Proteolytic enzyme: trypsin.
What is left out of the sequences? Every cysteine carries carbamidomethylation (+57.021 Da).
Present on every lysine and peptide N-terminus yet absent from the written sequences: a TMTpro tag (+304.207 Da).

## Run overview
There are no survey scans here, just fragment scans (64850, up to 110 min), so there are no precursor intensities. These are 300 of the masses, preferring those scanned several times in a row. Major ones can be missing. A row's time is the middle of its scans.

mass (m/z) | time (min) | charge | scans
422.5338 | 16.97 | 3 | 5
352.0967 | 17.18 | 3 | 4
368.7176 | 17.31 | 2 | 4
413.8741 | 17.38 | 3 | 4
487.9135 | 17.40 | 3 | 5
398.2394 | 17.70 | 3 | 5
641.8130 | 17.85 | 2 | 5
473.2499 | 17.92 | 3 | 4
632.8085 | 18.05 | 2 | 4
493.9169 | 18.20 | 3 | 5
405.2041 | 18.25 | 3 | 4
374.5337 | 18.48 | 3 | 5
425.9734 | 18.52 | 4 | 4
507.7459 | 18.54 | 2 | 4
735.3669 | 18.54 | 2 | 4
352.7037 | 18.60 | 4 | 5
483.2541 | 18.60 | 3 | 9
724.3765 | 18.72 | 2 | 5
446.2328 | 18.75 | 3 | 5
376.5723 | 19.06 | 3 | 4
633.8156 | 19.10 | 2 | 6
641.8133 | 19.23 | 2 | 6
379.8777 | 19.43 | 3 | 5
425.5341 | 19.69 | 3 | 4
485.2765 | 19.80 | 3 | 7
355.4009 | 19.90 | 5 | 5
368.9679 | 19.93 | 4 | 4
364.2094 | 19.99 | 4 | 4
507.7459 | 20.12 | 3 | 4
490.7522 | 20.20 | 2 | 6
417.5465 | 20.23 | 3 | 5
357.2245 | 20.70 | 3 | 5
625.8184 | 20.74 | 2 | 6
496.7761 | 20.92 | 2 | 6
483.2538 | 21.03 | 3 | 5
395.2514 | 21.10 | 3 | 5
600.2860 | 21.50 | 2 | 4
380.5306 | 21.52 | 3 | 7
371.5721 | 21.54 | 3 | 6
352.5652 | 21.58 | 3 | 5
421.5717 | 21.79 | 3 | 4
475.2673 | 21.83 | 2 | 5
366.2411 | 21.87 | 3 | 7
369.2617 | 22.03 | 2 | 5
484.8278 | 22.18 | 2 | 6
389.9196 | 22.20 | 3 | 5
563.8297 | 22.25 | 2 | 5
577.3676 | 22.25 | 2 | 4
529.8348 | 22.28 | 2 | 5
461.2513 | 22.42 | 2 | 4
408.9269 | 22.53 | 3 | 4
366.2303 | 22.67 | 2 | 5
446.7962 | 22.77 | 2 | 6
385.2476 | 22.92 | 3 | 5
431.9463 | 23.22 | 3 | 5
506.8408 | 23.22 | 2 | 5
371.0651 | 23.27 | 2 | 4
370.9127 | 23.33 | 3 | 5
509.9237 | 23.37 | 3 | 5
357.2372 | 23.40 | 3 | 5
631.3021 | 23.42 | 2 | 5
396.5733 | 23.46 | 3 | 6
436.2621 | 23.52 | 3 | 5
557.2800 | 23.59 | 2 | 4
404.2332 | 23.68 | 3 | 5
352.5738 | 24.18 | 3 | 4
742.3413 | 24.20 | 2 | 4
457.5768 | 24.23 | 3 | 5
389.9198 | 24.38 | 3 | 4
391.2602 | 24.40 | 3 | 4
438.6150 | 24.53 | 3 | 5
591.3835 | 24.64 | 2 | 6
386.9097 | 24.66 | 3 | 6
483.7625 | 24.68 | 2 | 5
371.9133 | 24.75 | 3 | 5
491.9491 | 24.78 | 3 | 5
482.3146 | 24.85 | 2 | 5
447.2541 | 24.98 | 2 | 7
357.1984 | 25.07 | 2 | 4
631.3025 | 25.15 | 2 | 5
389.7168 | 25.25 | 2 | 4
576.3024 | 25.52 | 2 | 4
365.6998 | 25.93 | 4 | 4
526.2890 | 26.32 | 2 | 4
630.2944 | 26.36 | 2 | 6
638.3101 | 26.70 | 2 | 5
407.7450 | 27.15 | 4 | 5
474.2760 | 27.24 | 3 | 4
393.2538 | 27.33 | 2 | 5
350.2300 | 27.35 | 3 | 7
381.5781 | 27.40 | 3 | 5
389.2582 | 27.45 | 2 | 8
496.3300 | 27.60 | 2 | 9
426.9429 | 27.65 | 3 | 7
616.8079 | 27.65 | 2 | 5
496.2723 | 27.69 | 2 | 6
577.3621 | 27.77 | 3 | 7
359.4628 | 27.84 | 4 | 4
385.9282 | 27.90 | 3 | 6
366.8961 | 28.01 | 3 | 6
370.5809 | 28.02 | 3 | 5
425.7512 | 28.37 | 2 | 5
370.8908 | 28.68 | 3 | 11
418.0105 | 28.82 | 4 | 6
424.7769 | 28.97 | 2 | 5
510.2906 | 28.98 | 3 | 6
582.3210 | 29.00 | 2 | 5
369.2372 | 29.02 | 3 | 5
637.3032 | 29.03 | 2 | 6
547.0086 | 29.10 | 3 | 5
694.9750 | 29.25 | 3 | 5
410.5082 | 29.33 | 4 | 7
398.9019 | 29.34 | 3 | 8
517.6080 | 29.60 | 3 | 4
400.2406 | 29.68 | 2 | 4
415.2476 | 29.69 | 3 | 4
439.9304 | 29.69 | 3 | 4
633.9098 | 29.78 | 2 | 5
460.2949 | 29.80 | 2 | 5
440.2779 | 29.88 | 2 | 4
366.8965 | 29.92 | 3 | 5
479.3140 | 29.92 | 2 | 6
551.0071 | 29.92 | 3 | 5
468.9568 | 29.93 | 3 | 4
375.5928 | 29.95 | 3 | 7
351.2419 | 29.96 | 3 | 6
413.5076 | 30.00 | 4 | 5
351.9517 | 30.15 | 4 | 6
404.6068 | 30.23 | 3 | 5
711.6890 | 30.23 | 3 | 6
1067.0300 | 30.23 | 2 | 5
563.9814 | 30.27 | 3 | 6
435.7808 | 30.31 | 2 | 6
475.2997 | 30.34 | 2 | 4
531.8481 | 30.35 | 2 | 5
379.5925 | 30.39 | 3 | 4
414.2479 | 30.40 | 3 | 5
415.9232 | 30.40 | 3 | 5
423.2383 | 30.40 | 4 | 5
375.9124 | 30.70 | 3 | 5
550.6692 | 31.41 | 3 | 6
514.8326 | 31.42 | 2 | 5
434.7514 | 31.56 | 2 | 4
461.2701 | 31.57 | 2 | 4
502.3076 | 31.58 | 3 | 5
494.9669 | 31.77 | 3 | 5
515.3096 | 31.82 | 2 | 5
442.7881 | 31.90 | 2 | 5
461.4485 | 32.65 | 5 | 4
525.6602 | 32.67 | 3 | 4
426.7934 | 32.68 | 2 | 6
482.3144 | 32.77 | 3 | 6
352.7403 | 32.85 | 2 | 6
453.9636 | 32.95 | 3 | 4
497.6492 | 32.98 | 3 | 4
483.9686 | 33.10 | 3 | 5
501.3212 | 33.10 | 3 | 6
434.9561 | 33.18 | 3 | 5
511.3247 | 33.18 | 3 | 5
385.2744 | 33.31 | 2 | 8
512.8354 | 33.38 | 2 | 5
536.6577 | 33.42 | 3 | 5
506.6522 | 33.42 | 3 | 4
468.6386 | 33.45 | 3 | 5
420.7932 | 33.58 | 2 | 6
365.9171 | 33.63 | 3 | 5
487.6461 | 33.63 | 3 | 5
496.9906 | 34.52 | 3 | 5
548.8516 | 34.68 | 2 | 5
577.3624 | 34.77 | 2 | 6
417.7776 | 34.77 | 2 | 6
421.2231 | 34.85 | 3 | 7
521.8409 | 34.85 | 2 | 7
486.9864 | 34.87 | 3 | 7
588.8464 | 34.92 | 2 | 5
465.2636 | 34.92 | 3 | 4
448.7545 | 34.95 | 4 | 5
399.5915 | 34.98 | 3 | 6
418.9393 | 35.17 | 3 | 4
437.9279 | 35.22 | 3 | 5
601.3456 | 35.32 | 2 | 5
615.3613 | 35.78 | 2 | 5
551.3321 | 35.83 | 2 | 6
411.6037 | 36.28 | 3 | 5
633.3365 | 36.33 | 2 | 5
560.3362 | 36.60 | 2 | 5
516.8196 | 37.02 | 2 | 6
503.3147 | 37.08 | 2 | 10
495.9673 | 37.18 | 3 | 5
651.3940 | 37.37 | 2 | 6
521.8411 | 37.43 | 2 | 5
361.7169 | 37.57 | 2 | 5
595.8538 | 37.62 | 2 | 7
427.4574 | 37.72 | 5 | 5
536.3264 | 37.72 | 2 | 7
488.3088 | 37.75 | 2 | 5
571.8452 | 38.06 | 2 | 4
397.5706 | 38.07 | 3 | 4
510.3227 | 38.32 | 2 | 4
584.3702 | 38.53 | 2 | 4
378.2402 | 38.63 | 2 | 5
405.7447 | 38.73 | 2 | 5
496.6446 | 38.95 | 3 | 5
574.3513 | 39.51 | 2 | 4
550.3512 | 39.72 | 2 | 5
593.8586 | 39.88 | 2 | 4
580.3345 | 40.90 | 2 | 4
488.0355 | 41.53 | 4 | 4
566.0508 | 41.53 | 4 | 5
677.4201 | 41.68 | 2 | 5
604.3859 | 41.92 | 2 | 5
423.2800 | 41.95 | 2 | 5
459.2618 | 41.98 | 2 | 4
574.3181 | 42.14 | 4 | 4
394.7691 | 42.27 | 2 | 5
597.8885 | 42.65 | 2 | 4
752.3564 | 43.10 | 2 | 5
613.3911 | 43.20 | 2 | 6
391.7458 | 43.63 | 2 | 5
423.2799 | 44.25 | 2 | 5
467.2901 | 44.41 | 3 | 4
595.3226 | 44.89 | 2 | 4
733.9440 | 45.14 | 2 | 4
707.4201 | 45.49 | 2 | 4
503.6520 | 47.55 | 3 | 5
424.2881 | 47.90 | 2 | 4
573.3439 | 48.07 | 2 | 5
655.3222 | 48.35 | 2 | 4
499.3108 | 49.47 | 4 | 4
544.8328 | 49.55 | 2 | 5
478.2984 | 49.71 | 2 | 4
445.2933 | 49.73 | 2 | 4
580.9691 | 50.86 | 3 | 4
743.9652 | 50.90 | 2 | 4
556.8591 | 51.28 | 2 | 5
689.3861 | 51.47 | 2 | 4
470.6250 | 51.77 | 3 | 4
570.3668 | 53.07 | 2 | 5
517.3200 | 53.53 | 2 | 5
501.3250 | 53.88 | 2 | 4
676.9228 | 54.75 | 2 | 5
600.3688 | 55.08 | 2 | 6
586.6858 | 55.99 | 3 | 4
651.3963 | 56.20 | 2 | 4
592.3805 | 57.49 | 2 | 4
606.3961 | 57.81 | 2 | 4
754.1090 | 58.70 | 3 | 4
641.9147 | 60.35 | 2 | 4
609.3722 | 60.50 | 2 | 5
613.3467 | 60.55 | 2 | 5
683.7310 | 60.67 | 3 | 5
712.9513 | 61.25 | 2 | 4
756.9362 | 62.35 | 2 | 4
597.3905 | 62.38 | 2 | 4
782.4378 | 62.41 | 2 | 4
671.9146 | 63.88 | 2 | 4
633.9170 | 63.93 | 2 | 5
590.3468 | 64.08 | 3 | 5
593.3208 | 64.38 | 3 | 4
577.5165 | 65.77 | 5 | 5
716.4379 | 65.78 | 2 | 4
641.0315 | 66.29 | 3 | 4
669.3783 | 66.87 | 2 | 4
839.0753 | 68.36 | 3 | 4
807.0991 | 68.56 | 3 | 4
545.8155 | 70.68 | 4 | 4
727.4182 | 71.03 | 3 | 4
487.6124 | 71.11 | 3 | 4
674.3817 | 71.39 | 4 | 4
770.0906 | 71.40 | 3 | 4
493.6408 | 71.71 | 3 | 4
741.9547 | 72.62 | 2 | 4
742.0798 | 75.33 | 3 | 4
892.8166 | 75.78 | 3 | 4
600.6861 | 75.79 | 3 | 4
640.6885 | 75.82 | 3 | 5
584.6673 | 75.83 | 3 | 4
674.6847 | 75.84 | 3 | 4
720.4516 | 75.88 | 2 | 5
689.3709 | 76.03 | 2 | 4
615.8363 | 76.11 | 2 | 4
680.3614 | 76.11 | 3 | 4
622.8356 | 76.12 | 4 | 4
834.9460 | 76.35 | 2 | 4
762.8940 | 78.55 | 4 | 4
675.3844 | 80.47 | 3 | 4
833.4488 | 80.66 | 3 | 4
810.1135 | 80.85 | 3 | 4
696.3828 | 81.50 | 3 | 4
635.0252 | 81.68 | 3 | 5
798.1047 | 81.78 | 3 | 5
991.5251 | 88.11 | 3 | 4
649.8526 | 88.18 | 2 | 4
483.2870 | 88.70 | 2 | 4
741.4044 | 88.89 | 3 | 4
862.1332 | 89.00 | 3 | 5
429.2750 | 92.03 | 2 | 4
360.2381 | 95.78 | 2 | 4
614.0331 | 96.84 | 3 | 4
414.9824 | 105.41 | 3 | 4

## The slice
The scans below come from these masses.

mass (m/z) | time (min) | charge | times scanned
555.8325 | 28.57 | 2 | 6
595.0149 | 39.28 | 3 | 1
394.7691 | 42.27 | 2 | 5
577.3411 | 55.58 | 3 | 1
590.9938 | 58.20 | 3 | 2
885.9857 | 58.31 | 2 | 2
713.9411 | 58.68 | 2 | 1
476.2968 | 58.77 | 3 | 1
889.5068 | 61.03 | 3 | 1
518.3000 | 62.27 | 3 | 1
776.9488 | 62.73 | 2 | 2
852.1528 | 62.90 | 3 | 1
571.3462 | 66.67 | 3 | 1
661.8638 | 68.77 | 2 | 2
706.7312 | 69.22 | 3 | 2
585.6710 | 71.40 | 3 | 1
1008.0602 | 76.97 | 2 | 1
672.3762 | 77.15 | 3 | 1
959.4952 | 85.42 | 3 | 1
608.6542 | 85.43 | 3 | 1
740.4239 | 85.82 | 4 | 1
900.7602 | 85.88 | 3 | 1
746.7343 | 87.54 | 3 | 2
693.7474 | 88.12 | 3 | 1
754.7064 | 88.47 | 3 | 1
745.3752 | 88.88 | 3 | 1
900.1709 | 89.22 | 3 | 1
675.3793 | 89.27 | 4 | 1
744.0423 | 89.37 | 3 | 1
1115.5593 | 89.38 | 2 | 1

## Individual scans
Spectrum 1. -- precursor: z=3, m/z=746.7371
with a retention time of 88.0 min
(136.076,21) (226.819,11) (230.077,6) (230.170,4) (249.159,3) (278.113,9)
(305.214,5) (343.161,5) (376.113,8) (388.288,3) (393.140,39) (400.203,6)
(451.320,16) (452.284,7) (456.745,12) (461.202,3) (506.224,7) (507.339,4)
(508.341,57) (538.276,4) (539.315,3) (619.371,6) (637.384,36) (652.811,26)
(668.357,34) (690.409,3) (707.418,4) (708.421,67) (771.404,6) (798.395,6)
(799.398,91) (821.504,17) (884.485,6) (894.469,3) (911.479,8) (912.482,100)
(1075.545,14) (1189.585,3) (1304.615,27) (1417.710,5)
Matched peaks:
y1: 451.320
y2: 508.341
y3: 637.384
y4: 708.421
y5: 821.504
b1: 452.284
b2: 539.315
b3: 668.357
b4: 799.398
b5: 912.482
b6: 1075.545
b7: 1189.585
b8: 1304.615
b9: 1417.710
y3-H2O: 619.371
y4-H2O: 690.409
b5-H2O: 894.469
a4: 771.404
a5: 884.485
int. ND: 230.077
int. YN: 278.113
int. NDL: 343.161
int. YND: 393.140
int. IYND: 506.224
Imm-Y: 136.076
cleaved tag: 305.214
Call: FSEMIYNDLIAEGK
P(correct): 99%
Alternative assignments: none

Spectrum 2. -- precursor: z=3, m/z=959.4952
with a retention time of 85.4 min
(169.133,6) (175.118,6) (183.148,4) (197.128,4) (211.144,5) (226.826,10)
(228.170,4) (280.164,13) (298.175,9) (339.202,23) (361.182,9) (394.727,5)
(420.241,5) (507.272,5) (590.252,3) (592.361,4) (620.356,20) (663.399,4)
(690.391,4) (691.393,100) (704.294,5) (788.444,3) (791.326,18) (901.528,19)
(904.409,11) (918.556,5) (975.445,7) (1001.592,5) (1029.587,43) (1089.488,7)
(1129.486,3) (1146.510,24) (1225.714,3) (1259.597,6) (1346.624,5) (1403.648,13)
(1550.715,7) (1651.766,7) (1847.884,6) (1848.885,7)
Matched peaks:
y1: 175.118
y3: 361.182
y5: 590.252
y6: 704.294
y7: 791.326
y8: 904.409
y9: 975.445
y10: 1089.488
y11: 1146.510
y12: 1259.597
y13: 1346.624
y14: 1403.648
y15: 1550.715
y16: 1651.766
y18: 1847.884
b1: 420.241
b2: 507.272
b3: 620.356
b4: 691.393
b5: 788.444
b6: 901.528
b7: 1029.587
b9: 1225.714
y11-NH3: 1129.486
a3: 592.361
a4: 663.399
a7: 1001.592
int. PV-CO: 169.133
int. PL-CO: 183.148
int. PV: 197.128
int. PL: 211.144
int. PVT-H2O: 280.164
int. PVT: 298.175
int. PLQ: 339.202
y18 iso1: 1848.885
Call: DSLAPLQPVTFGSLGNALSNNDADR
P(correct): 99%
Alternative assignments: none

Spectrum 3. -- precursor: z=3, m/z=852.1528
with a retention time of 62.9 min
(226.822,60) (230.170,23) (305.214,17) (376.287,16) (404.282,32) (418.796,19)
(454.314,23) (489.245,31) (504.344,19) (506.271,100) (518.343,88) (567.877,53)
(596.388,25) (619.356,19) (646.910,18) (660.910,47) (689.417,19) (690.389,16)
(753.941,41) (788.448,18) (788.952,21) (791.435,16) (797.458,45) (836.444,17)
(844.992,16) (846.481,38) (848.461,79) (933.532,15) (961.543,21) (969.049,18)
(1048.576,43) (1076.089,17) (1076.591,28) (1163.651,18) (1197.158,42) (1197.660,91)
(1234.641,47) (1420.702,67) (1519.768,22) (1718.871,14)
Matched peaks:
y4: 506.271
y5: 619.356
y6: 690.389
y7: 791.435
y8: 848.461
y9: 961.543
y10: 1048.576
y12: 1234.641
y14: 1420.702
y15: 1519.768
y17: 1718.871
y18 2+: 1076.089
b1: 404.282
b2 2+: 418.796
b3 2+: 454.314
b4 2+: 518.343
b5 2+: 567.877
b6 2+: 596.388
b7 2+: 660.910
b8 2+: 689.417
b9 2+: 753.941
b10 2+: 797.458
y4-NH3: 489.245
b10-H2O 2+: 788.448
b11-H2O 2+: 844.992
a1: 376.287
precursor-NH3 3+: 846.481
int. KA: 504.344
cleaved tag: 305.214
b10-H2O 2+ iso1: 788.952
y18 2+ iso1: 1076.591
Call: VKAQVGEGESIGTAIPAYR
P(correct): 99%
Alternative assignments: none

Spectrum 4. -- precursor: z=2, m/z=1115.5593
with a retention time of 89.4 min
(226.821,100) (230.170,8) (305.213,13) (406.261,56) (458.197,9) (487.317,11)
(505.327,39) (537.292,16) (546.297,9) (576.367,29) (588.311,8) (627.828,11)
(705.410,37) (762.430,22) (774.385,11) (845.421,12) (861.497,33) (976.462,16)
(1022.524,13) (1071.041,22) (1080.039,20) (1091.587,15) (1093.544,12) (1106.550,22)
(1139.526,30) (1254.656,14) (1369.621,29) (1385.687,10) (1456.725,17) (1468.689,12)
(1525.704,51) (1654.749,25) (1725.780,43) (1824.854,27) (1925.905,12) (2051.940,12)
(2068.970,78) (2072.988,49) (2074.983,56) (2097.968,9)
Matched peaks:
y5: 588.311
y6: 774.385
y7: 845.421
y8: 976.462
y9: 1139.526
y11: 1369.621
y12: 1468.689
y13: 1525.704
y14: 1654.749
y15: 1725.780
y16: 1824.854
b1: 406.261
b2: 505.327
b3: 576.367
b4: 705.410
b5: 762.430
b6: 861.497
b8: 1091.587
b9: 1254.656
b10: 1385.687
b11: 1456.725
b16 2+: 1071.041
y4-NH3: 458.197
b2-H2O: 487.317
precursor-H2O 2+: 1106.550
cleaved tag: 305.213
Call: TVAEGVTEYMAWLNRDA
P(correct): 99%
Alternative assignments: none

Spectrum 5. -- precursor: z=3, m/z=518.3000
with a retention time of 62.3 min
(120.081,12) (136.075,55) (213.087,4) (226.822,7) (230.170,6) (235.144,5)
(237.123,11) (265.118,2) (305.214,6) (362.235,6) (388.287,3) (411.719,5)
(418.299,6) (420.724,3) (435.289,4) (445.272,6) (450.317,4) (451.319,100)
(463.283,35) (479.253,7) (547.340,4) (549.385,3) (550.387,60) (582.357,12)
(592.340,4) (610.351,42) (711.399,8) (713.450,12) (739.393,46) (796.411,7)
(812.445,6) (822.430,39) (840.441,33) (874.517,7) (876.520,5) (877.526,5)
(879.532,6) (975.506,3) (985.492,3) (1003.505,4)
Matched peaks:
y1: 451.319
y2: 550.387
y3: 713.450
b1: 362.235
b2: 463.283
b3: 610.351
b4: 739.393
b5: 840.441
b6: 1003.505
b2-H2O: 445.272
b3-H2O: 592.340
b5-H2O: 822.430
b6-H2O: 985.492
a2: 435.289
a3: 582.357
a4: 711.399
a5: 812.445
a6: 975.506
int. TY-CO: 237.123
int. TY: 265.118
Imm-F: 120.081
Imm-Y: 136.075
cleaved tag: 305.214
Call: GTFETYVK
P(correct): 99%
Alternative assignments: none

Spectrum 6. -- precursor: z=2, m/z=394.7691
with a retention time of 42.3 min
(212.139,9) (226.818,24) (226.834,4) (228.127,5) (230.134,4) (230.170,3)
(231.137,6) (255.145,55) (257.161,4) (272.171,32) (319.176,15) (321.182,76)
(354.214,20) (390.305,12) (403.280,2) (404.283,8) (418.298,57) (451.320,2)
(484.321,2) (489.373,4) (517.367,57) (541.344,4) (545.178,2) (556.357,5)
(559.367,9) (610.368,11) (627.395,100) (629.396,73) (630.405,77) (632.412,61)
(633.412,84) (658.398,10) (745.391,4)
Matched peaks: no ion series assigned
Call: no reliable match

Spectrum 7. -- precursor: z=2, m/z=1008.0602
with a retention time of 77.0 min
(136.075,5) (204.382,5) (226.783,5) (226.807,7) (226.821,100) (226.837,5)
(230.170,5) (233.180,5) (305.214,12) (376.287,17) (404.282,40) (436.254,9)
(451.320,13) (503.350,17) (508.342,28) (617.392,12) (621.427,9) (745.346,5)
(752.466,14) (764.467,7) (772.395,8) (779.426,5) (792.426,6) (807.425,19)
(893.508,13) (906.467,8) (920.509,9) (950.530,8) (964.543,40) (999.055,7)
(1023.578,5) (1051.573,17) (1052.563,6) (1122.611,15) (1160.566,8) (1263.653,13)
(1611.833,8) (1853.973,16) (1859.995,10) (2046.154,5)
Matched peaks:
y1: 451.320
y2: 508.342
y3: 621.427
y4: 752.466
y6: 964.543
y8: 1122.611
y12: 1611.833
b1: 404.282
b2: 503.350
b3: 617.392
b4: 764.467
b5: 893.508
b6: 950.530
b7: 1051.573
b9: 1263.653
a1: 376.287
a7: 1023.578
precursor-H2O 2+: 999.055
cleaved tag: 305.214
Call: VVNFEGTPDMIGK
P(correct): 99%
Alternative assignments: none

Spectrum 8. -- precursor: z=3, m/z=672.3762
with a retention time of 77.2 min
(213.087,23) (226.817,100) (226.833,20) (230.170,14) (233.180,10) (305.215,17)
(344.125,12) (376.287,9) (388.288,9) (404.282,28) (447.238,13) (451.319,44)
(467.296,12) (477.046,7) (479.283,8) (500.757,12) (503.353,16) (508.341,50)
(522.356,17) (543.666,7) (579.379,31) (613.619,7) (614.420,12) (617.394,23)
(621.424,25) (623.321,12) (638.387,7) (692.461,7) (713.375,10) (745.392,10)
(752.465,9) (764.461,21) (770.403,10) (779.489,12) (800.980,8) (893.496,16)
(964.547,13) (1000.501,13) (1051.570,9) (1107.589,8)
Same neutral mass as scan 7, at another charge and at about the same time. The peaks in common include scan 7's b4, b5, b7, y1, y2, y3, y4 and y6.
Matched peaks:
y1: 451.319
y2: 508.341
y3: 621.424
y4: 752.465
y6: 964.547
b1: 404.282
b2: 503.353
b3: 617.394
b4: 764.461
b5: 893.496
b7: 1051.570
a1: 376.287
int. PDM: 344.125
cleaved tag: 305.215
Call: VVNFEGTPDMIGK
P(correct): 99%
Alternative assignments: none

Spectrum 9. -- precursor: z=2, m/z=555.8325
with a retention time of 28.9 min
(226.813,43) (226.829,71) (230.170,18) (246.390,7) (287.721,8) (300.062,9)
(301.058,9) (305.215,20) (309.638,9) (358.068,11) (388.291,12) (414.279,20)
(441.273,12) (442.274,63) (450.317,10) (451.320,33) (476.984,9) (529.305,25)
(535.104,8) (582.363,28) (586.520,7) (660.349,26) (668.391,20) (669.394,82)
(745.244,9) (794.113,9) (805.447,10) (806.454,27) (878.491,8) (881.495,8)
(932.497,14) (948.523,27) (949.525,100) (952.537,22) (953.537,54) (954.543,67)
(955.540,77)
Matched peaks: no ion series assigned
Call: no reliable match

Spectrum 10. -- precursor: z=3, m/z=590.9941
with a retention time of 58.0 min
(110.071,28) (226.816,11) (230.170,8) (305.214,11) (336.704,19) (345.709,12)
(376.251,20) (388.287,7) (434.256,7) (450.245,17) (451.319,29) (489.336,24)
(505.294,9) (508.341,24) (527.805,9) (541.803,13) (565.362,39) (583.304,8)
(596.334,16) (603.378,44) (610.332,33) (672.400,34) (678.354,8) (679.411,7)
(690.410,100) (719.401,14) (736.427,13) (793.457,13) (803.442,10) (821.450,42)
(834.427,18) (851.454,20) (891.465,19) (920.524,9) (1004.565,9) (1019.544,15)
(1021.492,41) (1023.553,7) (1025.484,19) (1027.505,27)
Matched peaks:
y1: 451.319
y2: 508.341
y3: 565.362
y4: 679.411
y5: 736.427
y6: 851.454
b1: 376.251
b2: 489.336
b3: 603.378
b4: 690.410
b5: 821.450
b6: 920.524
y5-NH3: 719.401
y6-NH3: 834.427
b4-H2O: 672.400
b5-H2O: 803.442
a5: 793.457
cleaved tag: 305.214
Call: ALNSMVDGNGGK
P(correct): 99%
Alternative assignments: none

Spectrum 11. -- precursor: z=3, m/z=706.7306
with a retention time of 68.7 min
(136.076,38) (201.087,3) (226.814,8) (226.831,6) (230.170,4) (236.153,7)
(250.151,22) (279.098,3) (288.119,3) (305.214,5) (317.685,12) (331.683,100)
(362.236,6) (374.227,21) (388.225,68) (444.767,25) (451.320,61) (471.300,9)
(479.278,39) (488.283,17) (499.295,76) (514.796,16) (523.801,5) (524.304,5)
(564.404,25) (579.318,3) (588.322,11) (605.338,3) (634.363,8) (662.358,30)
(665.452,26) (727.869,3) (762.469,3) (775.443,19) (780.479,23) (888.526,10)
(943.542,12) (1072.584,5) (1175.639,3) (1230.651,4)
Matched peaks:
y1: 451.320
y2: 564.404
y3: 665.452
y4: 780.479
y5: 943.542
y6: 1072.584
y8: 1230.651
b1: 362.236
b2: 499.295
b2 2+: 250.151
b3: 662.358
b3 2+: 331.683
b4: 775.443
b4 2+: 388.225
b5: 888.526
b5 2+: 444.767
b6 2+: 488.283
b7 2+: 523.801
b8: 1175.639
b8 2+: 588.322
y4-H2O: 762.469
b6-H2O 2+: 479.278
b7-H2O 2+: 514.796
b8-H2O 2+: 579.318
a2: 471.300
a3: 634.363
int. AE: 201.087
int. YD: 279.098
int. SAE: 288.119
Imm-Y: 136.076
cleaved tag: 305.214
b7 2+ iso1: 524.304
Call: GHYLLSAEYDTLK
P(correct): 99%
Alternative assignments: none

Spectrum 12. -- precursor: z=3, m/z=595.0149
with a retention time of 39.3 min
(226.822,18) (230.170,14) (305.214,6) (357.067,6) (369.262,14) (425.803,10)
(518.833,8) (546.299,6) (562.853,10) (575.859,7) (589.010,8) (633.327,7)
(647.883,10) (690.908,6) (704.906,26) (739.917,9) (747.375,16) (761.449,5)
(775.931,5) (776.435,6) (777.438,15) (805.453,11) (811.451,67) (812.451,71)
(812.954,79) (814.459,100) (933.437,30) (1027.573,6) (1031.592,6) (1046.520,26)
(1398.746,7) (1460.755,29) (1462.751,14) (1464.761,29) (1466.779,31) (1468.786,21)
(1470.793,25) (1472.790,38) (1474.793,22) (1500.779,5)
Matched peaks:
y5: 546.299
y6: 633.327
y7: 747.375
y9: 933.437
y10: 1046.520
b1 2+: 369.262
b2 2+: 425.803
b4 2+: 518.833
b5 2+: 575.859
b7 2+: 647.883
b8 2+: 704.906
b9 2+: 761.449
precursor-H2O 3+: 589.010
cleaved tag: 305.214
Call: KIGENSGNISR
P(correct): 99%
Alternative assignments: none

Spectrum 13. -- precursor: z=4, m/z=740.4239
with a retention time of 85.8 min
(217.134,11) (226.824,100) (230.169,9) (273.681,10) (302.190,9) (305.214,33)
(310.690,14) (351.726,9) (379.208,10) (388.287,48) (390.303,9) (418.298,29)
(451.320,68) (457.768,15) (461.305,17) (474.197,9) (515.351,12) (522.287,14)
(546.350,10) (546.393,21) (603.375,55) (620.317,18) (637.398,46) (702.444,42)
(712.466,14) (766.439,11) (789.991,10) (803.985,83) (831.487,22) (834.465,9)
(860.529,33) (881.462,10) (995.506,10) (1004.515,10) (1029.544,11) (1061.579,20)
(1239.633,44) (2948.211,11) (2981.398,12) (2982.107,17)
Matched peaks:
y1: 451.320
y2: 637.398
y3: 766.439
y4: 881.462
y5: 995.506
y7: 1239.633
y7 2+: 620.317
b1: 418.298
b2: 546.350
b3: 603.375
b4: 702.444
b5: 831.487
b7: 1061.579
b9 2+: 803.985
b10 2+: 860.529
y2-NH3 2+: 310.690
a1: 390.303
int. PFND: 474.197
int. LK: 546.393
cleaved tag: 305.214
Call: IQGVETELKIPFNDEWK
P(correct): 99%
Alternative assignments: none

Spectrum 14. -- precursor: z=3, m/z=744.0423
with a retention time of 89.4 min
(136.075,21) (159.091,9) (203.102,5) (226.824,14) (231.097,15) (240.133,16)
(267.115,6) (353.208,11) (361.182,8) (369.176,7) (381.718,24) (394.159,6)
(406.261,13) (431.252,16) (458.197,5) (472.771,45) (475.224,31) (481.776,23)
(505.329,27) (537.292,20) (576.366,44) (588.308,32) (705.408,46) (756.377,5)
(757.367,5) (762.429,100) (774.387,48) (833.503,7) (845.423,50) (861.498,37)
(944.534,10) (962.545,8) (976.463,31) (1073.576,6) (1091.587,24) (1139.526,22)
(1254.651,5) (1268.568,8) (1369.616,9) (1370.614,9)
The same neutral mass as scan 4, at another charge and at about the same time. The peaks in common include scan 4's b8, b9, y5, y6, y7, y8, y9 and y11.
Matched peaks:
y3: 361.182
y4: 475.224
y5: 588.308
y6: 774.387
y7: 845.423
y8: 976.463
y9: 1139.526
y10: 1268.568
y11: 1369.616
b1: 406.261
b2: 505.329
b3: 576.366
b4: 705.408
b5: 762.429
b6: 861.498
b7: 962.545
b8: 1091.587
b9: 1254.651
y4-NH3: 458.197
y6-H2O: 756.377
y6-NH3: 757.367
b7-H2O: 944.534
b8-H2O: 1073.576
a6: 833.503
int. TE-CO: 203.102
int. TE: 231.097
int. TEY: 394.159
Imm-Y: 136.075
Imm-W: 159.091
y11 iso1: 1370.614
Call: TVAEGVTEYMAWLNRDA
P(correct): 99%
Alternative assignments: none

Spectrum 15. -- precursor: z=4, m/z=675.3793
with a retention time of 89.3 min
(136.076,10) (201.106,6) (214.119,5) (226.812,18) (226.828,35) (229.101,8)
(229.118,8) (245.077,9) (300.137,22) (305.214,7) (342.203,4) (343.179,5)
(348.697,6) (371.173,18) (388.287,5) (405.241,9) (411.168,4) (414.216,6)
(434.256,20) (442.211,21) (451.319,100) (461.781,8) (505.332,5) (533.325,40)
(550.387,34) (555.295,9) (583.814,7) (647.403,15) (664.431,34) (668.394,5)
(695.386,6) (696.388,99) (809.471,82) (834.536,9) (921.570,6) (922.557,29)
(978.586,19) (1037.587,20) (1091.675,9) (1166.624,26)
Matched peaks:
y1: 451.319
y2: 550.387
y3: 664.431
y5: 834.536
y6: 921.570
y7: 978.586
y8: 1091.675
b1: 434.256
b2: 533.325
b3: 696.388
b4: 809.471
b5: 922.557
b6: 1037.587
b7: 1166.624
y3-NH3: 647.403
a2: 505.332
a3: 668.394
int. PM-CO: 201.106
int. NV: 214.119
int. PM: 229.101
int. ID: 229.118
int. DE: 245.077
int. PMA: 300.137
int. LID: 342.203
int. PMAA: 371.173
int. PMAAA: 442.211
int. PMAAAI: 555.295
Imm-Y: 136.076
cleaved tag: 305.214
Call: EVYLIDEPMAAAIGSGLNVK
P(correct): 99%
Alternative assignments: none

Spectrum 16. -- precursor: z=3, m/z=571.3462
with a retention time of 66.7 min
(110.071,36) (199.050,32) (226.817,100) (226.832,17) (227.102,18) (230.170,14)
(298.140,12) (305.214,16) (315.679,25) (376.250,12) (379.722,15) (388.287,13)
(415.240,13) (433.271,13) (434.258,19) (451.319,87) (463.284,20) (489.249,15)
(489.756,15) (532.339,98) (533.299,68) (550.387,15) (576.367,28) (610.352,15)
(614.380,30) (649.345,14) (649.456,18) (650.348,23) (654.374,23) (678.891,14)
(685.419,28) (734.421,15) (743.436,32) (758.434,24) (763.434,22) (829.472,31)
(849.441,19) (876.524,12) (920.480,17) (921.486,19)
Matched peaks:
y1: 451.319
y2: 614.380
y3: 685.419
b1: 376.250
b2: 433.271
b3: 532.339
b5: 758.434
b6: 829.472
int. PEA: 298.140
cleaved tag: 305.214
Call: AGVPEAVVAYK
P(correct): 99%
Alternative assignments: none
Further peaks fit a co-eluting peptide: FTTHADFVLAER, charge 3, m/z 570.98; its peaks: b3 654.374, y6 734.421, y7 849.441, y8 920.480

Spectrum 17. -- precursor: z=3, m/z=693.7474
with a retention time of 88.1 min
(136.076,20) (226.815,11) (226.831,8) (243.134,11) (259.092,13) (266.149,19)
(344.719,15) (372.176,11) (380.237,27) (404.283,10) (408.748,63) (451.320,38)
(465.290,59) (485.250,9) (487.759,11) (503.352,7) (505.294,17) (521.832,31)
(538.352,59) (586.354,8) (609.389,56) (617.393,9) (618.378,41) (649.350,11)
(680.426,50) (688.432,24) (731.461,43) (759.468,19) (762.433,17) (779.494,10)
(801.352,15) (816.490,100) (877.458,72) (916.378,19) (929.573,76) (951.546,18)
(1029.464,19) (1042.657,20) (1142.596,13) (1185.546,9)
Matched peaks:
y1: 451.320
y2: 538.352
y3: 609.389
y4: 680.426
y5: 779.494
b1: 404.283
b2: 503.352
b4: 617.393
b5: 688.432
b6: 759.468
b7: 816.490
b8: 929.573
b9: 1042.657
int. IE: 243.134
int. EE: 259.092
int. IEE: 372.176
Call: VVGGAAGLIEEVAASK
P(correct): 99%
Alternative assignments: none
Further peaks fit a co-eluting peptide: AELLYGVIDNSDFYR, charge 3, m/z 693.70; its peaks: y3 485.250, b2 505.294, b3 618.378, b4 731.461, y6 801.352, y7 916.378, b6 951.546, y8 1029.464, y10 1185.546

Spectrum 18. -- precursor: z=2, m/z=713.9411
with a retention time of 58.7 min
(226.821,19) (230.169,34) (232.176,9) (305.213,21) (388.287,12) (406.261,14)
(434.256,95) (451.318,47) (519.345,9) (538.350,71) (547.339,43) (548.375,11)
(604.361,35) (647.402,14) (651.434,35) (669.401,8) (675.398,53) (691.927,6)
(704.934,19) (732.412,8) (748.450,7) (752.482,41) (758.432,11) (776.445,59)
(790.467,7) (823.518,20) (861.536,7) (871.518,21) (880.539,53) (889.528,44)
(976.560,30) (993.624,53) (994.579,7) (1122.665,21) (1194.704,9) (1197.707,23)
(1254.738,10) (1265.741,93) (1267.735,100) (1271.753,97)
Matched peaks:
y1: 451.318
y2: 538.350
y3: 651.434
y4: 752.482
y5: 823.518
y6: 880.539
y7: 993.624
b1: 434.256
b2: 547.339
b3: 604.361
b4: 675.398
b5: 776.445
b6: 889.528
b7: 976.560
b5-H2O: 758.432
b6-H2O: 871.518
a1: 406.261
a2: 519.345
a4: 647.402
a5: 748.450
a6: 861.536
precursor-H2O 2+: 704.934
cleaved tag: 305.213
Call: ELGATLSK
P(correct): 50%
Alternative assignments: EIGATLSK (50%)
Mass alone cannot separate the I and L versions.

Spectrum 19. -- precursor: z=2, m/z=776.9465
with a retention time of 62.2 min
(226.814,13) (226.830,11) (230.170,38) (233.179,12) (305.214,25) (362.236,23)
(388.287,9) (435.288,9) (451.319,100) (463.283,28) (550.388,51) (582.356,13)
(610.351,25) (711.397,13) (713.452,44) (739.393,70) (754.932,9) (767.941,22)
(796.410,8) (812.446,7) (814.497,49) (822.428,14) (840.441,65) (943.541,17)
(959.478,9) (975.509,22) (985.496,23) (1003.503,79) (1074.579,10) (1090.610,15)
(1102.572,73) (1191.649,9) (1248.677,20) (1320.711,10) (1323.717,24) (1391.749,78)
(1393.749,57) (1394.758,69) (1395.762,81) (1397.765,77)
The same neutral mass as scan 5, in a different charge state and at about the same time. Recurring here: scan 5's b2, b3, b4, b5, b6, y1, y2 and y3.
Matched peaks:
y1: 451.319
y2: 550.388
y3: 713.452
y4: 814.497
y5: 943.541
y6: 1090.610
y7: 1191.649
b1: 362.236
b2: 463.283
b3: 610.351
b4: 739.393
b5: 840.441
b6: 1003.503
b7: 1102.572
b5-H2O: 822.428
b6-H2O: 985.496
a2: 435.288
a3: 582.356
a4: 711.397
a5: 812.446
a6: 975.509
a7: 1074.579
precursor-H2O 2+: 767.941
cleaved tag: 305.214
Call: GTFETYVK
P(correct): 99%
Alternative assignments: none

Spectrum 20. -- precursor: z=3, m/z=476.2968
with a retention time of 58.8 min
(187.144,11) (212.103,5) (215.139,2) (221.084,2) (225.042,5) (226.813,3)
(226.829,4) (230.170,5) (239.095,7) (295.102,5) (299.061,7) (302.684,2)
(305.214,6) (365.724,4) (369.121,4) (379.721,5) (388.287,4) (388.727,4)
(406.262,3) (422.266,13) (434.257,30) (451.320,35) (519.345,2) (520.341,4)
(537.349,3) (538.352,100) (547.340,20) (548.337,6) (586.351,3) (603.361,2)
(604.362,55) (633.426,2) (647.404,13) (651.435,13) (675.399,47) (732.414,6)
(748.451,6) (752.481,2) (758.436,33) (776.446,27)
Matched peaks:
y1: 451.320
y2: 538.352
y3: 651.435
y4: 752.481
b1: 434.257
b2: 547.340
b3: 604.362
b4: 675.399
b5: 776.446
y2-H2O: 520.341
y3-H2O: 633.426
b3-H2O: 586.351
b5-H2O: 758.436
a1: 406.262
a2: 519.345
a4: 647.404
a5: 748.451
int. TL-CO: 187.144
int. TL: 215.139
cleaved tag: 305.214
Call: ELGATLSK
P(correct): 50%
Alternative assignments: EIGATLSK (50%)
Mass alone cannot separate the I and L versions.

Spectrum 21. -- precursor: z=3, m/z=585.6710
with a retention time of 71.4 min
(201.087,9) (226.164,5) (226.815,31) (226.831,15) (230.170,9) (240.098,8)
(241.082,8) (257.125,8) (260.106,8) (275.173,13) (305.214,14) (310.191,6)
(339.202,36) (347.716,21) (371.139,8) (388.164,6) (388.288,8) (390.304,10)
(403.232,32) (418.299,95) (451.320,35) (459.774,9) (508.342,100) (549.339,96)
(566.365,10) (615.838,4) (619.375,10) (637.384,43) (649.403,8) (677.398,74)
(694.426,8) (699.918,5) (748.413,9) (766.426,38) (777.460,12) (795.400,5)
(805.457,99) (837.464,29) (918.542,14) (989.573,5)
Matched peaks:
y1: 451.320
y1 2+: 226.164
y2: 508.342
y3: 637.384
y4: 766.426
y5: 837.464
b1: 418.299
b2: 549.339
b3: 677.398
b4: 805.457
b5: 918.542
b6: 989.573
y3-H2O: 619.375
y3-H2O 2+: 310.191
y4-H2O: 748.413
a1: 390.304
a3: 649.403
a4: 777.460
int. AE: 201.087
int. QQ: 257.125
int. MQ: 260.106
int. MQQ: 388.164
cleaved tag: 305.214
Call: IMQQLAEEGK
P(correct): 99%
Alternative assignments: none

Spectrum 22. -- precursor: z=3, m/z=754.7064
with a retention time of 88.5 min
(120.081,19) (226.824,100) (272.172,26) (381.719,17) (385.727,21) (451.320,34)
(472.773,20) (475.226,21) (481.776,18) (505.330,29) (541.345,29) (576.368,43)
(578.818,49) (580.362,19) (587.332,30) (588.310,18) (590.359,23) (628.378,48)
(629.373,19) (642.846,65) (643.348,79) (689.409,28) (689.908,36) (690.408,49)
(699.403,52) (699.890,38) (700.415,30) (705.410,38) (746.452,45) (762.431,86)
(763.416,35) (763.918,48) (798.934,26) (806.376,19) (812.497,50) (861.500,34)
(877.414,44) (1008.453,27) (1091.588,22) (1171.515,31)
Against scan 14, the neutral mass is about 31.99 Da heavier. Recurring here: that scan's b2, b3, b4, b5, b6, b8, y4 and y5. Shifted by that mass: that scan's y6 to 806.376, y7 to 877.414, y8 to 1008.453, y9 to 1171.515.
Matched peaks:
y4: 475.226
y5: 588.310
y6: 806.376
y7: 877.414
y8: 1008.453
y9: 1171.515
b2: 505.330
b3: 576.368
b4: 705.410
b5: 762.431
b6: 861.500
b8: 1091.588
Call: TVAEGVTEYMAW(diox)LNRDA
P(correct): 90%
Alternative assignments: none

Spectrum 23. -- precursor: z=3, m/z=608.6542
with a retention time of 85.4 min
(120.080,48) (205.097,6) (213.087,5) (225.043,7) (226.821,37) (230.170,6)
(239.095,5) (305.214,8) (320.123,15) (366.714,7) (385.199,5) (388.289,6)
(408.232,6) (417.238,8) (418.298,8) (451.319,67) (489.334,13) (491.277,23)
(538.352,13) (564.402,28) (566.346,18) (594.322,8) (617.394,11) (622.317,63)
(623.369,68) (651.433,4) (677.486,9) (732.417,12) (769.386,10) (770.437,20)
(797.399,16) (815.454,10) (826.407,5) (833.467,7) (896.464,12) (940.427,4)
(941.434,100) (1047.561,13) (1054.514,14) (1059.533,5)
Matched peaks:
y1: 451.319
y2: 566.346
y3: 623.369
y4: 770.437
b2: 491.277
b3: 622.317
b4: 769.386
b5: 826.407
b6: 941.434
b7: 1054.514
a3: 594.322
int. FG: 205.097
int. FGD: 320.123
Imm-F: 120.080
cleaved tag: 305.214
Call: GEMFGDLFGDK
P(correct): 99%
Alternative assignments: none

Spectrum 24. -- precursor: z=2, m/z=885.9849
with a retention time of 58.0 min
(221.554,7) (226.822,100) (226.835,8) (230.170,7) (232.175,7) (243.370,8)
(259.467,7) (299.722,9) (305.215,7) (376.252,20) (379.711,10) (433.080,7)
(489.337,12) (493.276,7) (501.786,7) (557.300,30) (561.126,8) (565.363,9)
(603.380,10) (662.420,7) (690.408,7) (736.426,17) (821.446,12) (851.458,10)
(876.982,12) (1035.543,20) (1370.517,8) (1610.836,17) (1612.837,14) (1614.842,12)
The same neutral mass as scan 10, in a different charge state and at about the same time. Shared peaks include scan 10's b1, b2, b3, b4, b5, y3, y5 and y6.
Matched peaks:
y3: 565.363
y5: 736.426
y6: 851.458
b1: 376.252
b2: 489.337
b3: 603.380
b4: 690.408
b5: 821.446
b7: 1035.543
a4: 662.420
precursor-H2O 2+: 876.982
cleaved tag: 305.215
Call: ALNSMVDGNGGK
P(correct): 99%
Alternative assignments: none

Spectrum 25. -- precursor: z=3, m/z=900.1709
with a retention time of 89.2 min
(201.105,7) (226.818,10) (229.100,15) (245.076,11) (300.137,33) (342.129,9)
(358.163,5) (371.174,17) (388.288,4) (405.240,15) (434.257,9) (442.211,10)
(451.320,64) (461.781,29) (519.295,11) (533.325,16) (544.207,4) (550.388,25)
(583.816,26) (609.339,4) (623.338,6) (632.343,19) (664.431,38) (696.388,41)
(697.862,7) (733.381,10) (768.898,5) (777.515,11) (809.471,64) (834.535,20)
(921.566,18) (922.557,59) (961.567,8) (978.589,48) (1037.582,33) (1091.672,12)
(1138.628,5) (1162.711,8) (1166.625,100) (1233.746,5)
Same neutral mass as scan 15, at another charge and at about the same time. Recurring here: that scan's b7, y1, y2, y3, y5, y6, y7 and y8.
Matched peaks:
y1: 451.320
y2: 550.388
y3: 664.431
y4: 777.515
y5: 834.535
y6: 921.566
y7: 978.589
y8: 1091.672
y9: 1162.711
y10: 1233.746
b1: 434.257
b2: 533.325
b3: 696.388
b4: 809.471
b5: 922.557
b6: 1037.582
b7: 1166.625
y7-NH3: 961.567
a7: 1138.628
int. PM-CO: 201.105
int. PM: 229.100
int. DE: 245.076
int. PMA: 300.137
int. DEP: 342.129
int. IDE: 358.163
int. PMAA: 371.174
int. PMAAA: 442.211
Call: EVYLIDEPMAAAIGSGLNVK
P(correct): 99%
Alternative assignments: none

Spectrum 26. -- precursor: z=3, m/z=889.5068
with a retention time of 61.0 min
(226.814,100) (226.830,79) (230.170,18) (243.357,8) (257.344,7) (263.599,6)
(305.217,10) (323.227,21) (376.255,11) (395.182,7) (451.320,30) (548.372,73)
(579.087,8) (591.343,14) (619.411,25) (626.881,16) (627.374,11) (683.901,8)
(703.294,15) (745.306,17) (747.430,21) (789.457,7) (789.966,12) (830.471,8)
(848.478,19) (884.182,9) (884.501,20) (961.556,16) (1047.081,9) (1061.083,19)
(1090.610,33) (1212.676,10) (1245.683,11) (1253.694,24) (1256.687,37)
Matched peaks: no ion series assigned
Call: unknown

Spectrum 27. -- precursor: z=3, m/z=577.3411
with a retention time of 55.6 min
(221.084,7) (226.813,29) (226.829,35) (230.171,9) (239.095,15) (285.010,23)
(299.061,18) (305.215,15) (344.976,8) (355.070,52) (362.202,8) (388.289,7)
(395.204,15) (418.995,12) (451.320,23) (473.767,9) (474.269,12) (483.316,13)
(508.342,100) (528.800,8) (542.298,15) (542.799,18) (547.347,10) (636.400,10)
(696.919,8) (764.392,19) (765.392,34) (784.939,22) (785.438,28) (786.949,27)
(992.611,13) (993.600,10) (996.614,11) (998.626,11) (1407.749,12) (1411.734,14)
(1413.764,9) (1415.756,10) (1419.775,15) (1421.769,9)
Matched peaks:
y3: 395.204
y6: 765.392
b3 2+: 483.316
b4 2+: 547.347
b7 2+: 696.919
cleaved tag: 305.215
Call: KLDQIEGYR
P(correct): 90%
Alternative assignments: none

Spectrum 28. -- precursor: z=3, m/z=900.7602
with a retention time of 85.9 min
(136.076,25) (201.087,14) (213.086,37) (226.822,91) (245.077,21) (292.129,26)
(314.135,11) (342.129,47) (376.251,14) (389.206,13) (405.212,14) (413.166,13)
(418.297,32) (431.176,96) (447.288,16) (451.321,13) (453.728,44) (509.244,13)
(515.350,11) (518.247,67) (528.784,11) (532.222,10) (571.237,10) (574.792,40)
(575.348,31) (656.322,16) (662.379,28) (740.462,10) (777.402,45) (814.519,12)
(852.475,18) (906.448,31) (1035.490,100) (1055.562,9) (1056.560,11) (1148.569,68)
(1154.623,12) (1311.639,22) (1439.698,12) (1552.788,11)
Matched peaks:
y4: 431.176
y5: 532.222
b1: 376.251
b2: 447.288
b3: 575.348
b4: 662.379
b5: 777.402
b6: 906.448
b7: 1035.490
b8: 1148.569
b9: 1311.639
b10: 1439.698
b11: 1552.788
y2-H2O: 201.087
y4-H2O: 413.166
y6-H2O: 571.237
int. PD: 213.086
int. DE: 245.077
int. YQ: 292.129
int. TPD: 314.135
int. PDE: 342.129
int. LYQ: 405.212
Imm-Y: 136.076
Call: AAQSDEELYQIITDTEGTPDEA
P(correct): 99%
Alternative assignments: none

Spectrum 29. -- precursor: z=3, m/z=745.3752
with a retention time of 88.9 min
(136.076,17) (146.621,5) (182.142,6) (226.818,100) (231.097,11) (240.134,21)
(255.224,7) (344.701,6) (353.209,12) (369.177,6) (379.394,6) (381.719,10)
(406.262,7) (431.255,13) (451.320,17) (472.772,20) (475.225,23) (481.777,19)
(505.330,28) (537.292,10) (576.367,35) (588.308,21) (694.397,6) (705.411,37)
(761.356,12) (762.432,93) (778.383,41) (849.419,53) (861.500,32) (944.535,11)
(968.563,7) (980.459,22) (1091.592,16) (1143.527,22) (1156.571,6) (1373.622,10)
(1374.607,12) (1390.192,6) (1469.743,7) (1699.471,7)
Relative to scan 14, the neutral mass is about 4.00 Da heavier. The peaks in common include scan 14's b2, b3, b4, b5, b6, b8, y4 and y5. Moved by the same mass: that scan's y6 to 778.383, y7 to 849.419, y8 to 980.459, y9 to 1143.527, y11 to 1373.622.
Matched peaks:
y4: 475.225
y5: 588.308
y6: 778.383
y7: 849.419
y8: 980.459
y9: 1143.527
y11: 1373.622
b1: 406.262
b2: 505.330
b3: 576.367
b4: 705.411
b5: 762.432
b6: 861.500
b8: 1091.592
y6-NH3: 761.356
b7-H2O: 944.535
int. TE: 231.097
Imm-Y: 136.076
Call: TVAEGVTEYMAW(kyn)LNRDA
P(correct): 90%
Alternative assignments: none

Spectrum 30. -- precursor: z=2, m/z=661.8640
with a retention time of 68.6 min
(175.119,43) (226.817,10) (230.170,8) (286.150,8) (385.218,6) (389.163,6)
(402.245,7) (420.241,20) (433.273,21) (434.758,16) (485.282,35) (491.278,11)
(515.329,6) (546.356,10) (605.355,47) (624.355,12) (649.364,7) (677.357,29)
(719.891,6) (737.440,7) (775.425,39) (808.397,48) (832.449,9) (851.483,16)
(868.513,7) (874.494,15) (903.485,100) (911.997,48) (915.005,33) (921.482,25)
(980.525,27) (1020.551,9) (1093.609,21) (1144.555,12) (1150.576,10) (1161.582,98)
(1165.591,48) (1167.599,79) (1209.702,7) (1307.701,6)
Matched peaks:
y1: 175.119
y3: 402.245
y4: 515.329
y6: 832.449
y7: 903.485
b1: 420.241
b2: 491.278
b3: 677.357
b4: 808.397
b5: 921.482
b6: 1020.551
y2-NH3: 286.150
y3-NH3: 385.218
a3: 649.364
int. AWM: 389.163
Call: DAWMIVQR
P(correct): 99%
Alternative assignments: none
Further peaks fit a co-eluting peptide: QINDVIENIRPNVR, charge 3, m/z 662.05; its peaks: y4 485.282, b2 546.356, b4 775.425, y7 868.513, b5 874.494, y10 1209.702

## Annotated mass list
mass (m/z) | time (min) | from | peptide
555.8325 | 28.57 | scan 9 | not assigned
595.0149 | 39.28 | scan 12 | KIGENSGNISR
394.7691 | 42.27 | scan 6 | not assigned
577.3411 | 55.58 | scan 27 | KLDQIEGYR
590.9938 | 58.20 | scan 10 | ALNSMVDGNGGK
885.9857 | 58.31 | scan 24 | ALNSMVDGNGGK
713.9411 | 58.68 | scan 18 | ELGATLSK (I or L uncertain)
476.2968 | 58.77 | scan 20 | ELGATLSK (I or L uncertain)
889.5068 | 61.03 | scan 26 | not assigned
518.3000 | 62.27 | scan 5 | GTFETYVK
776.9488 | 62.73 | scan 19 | GTFETYVK
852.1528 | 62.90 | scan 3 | VKAQVGEGESIGTAIPAYR
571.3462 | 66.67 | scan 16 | AGVPEAVVAYK
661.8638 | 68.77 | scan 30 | DAWMIVQR
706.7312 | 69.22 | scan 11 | GHYLLSAEYDTLK
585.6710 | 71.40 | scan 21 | IMQQLAEEGK
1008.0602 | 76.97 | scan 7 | VVNFEGTPDMIGK
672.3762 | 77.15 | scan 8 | VVNFEGTPDMIGK
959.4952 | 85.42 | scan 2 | DSLAPLQPVTFGSLGNALSNNDADR
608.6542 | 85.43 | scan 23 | GEMFGDLFGDK
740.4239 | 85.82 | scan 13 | IQGVETELKIPFNDEWK
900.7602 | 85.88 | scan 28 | AAQSDEELYQIITDTEGTPDEA
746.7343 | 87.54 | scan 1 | FSEMIYNDLIAEGK
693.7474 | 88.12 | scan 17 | VVGGAAGLIEEVAASK
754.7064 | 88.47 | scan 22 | TVAEGVTEYMAW(diox)LNRDA
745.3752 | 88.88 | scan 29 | TVAEGVTEYMAW(kyn)LNRDA
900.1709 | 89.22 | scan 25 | EVYLIDEPMAAAIGSGLNVK
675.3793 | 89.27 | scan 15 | EVYLIDEPMAAAIGSGLNVK
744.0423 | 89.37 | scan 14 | TVAEGVTEYMAWLNRDA
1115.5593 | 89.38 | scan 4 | TVAEGVTEYMAWLNRDA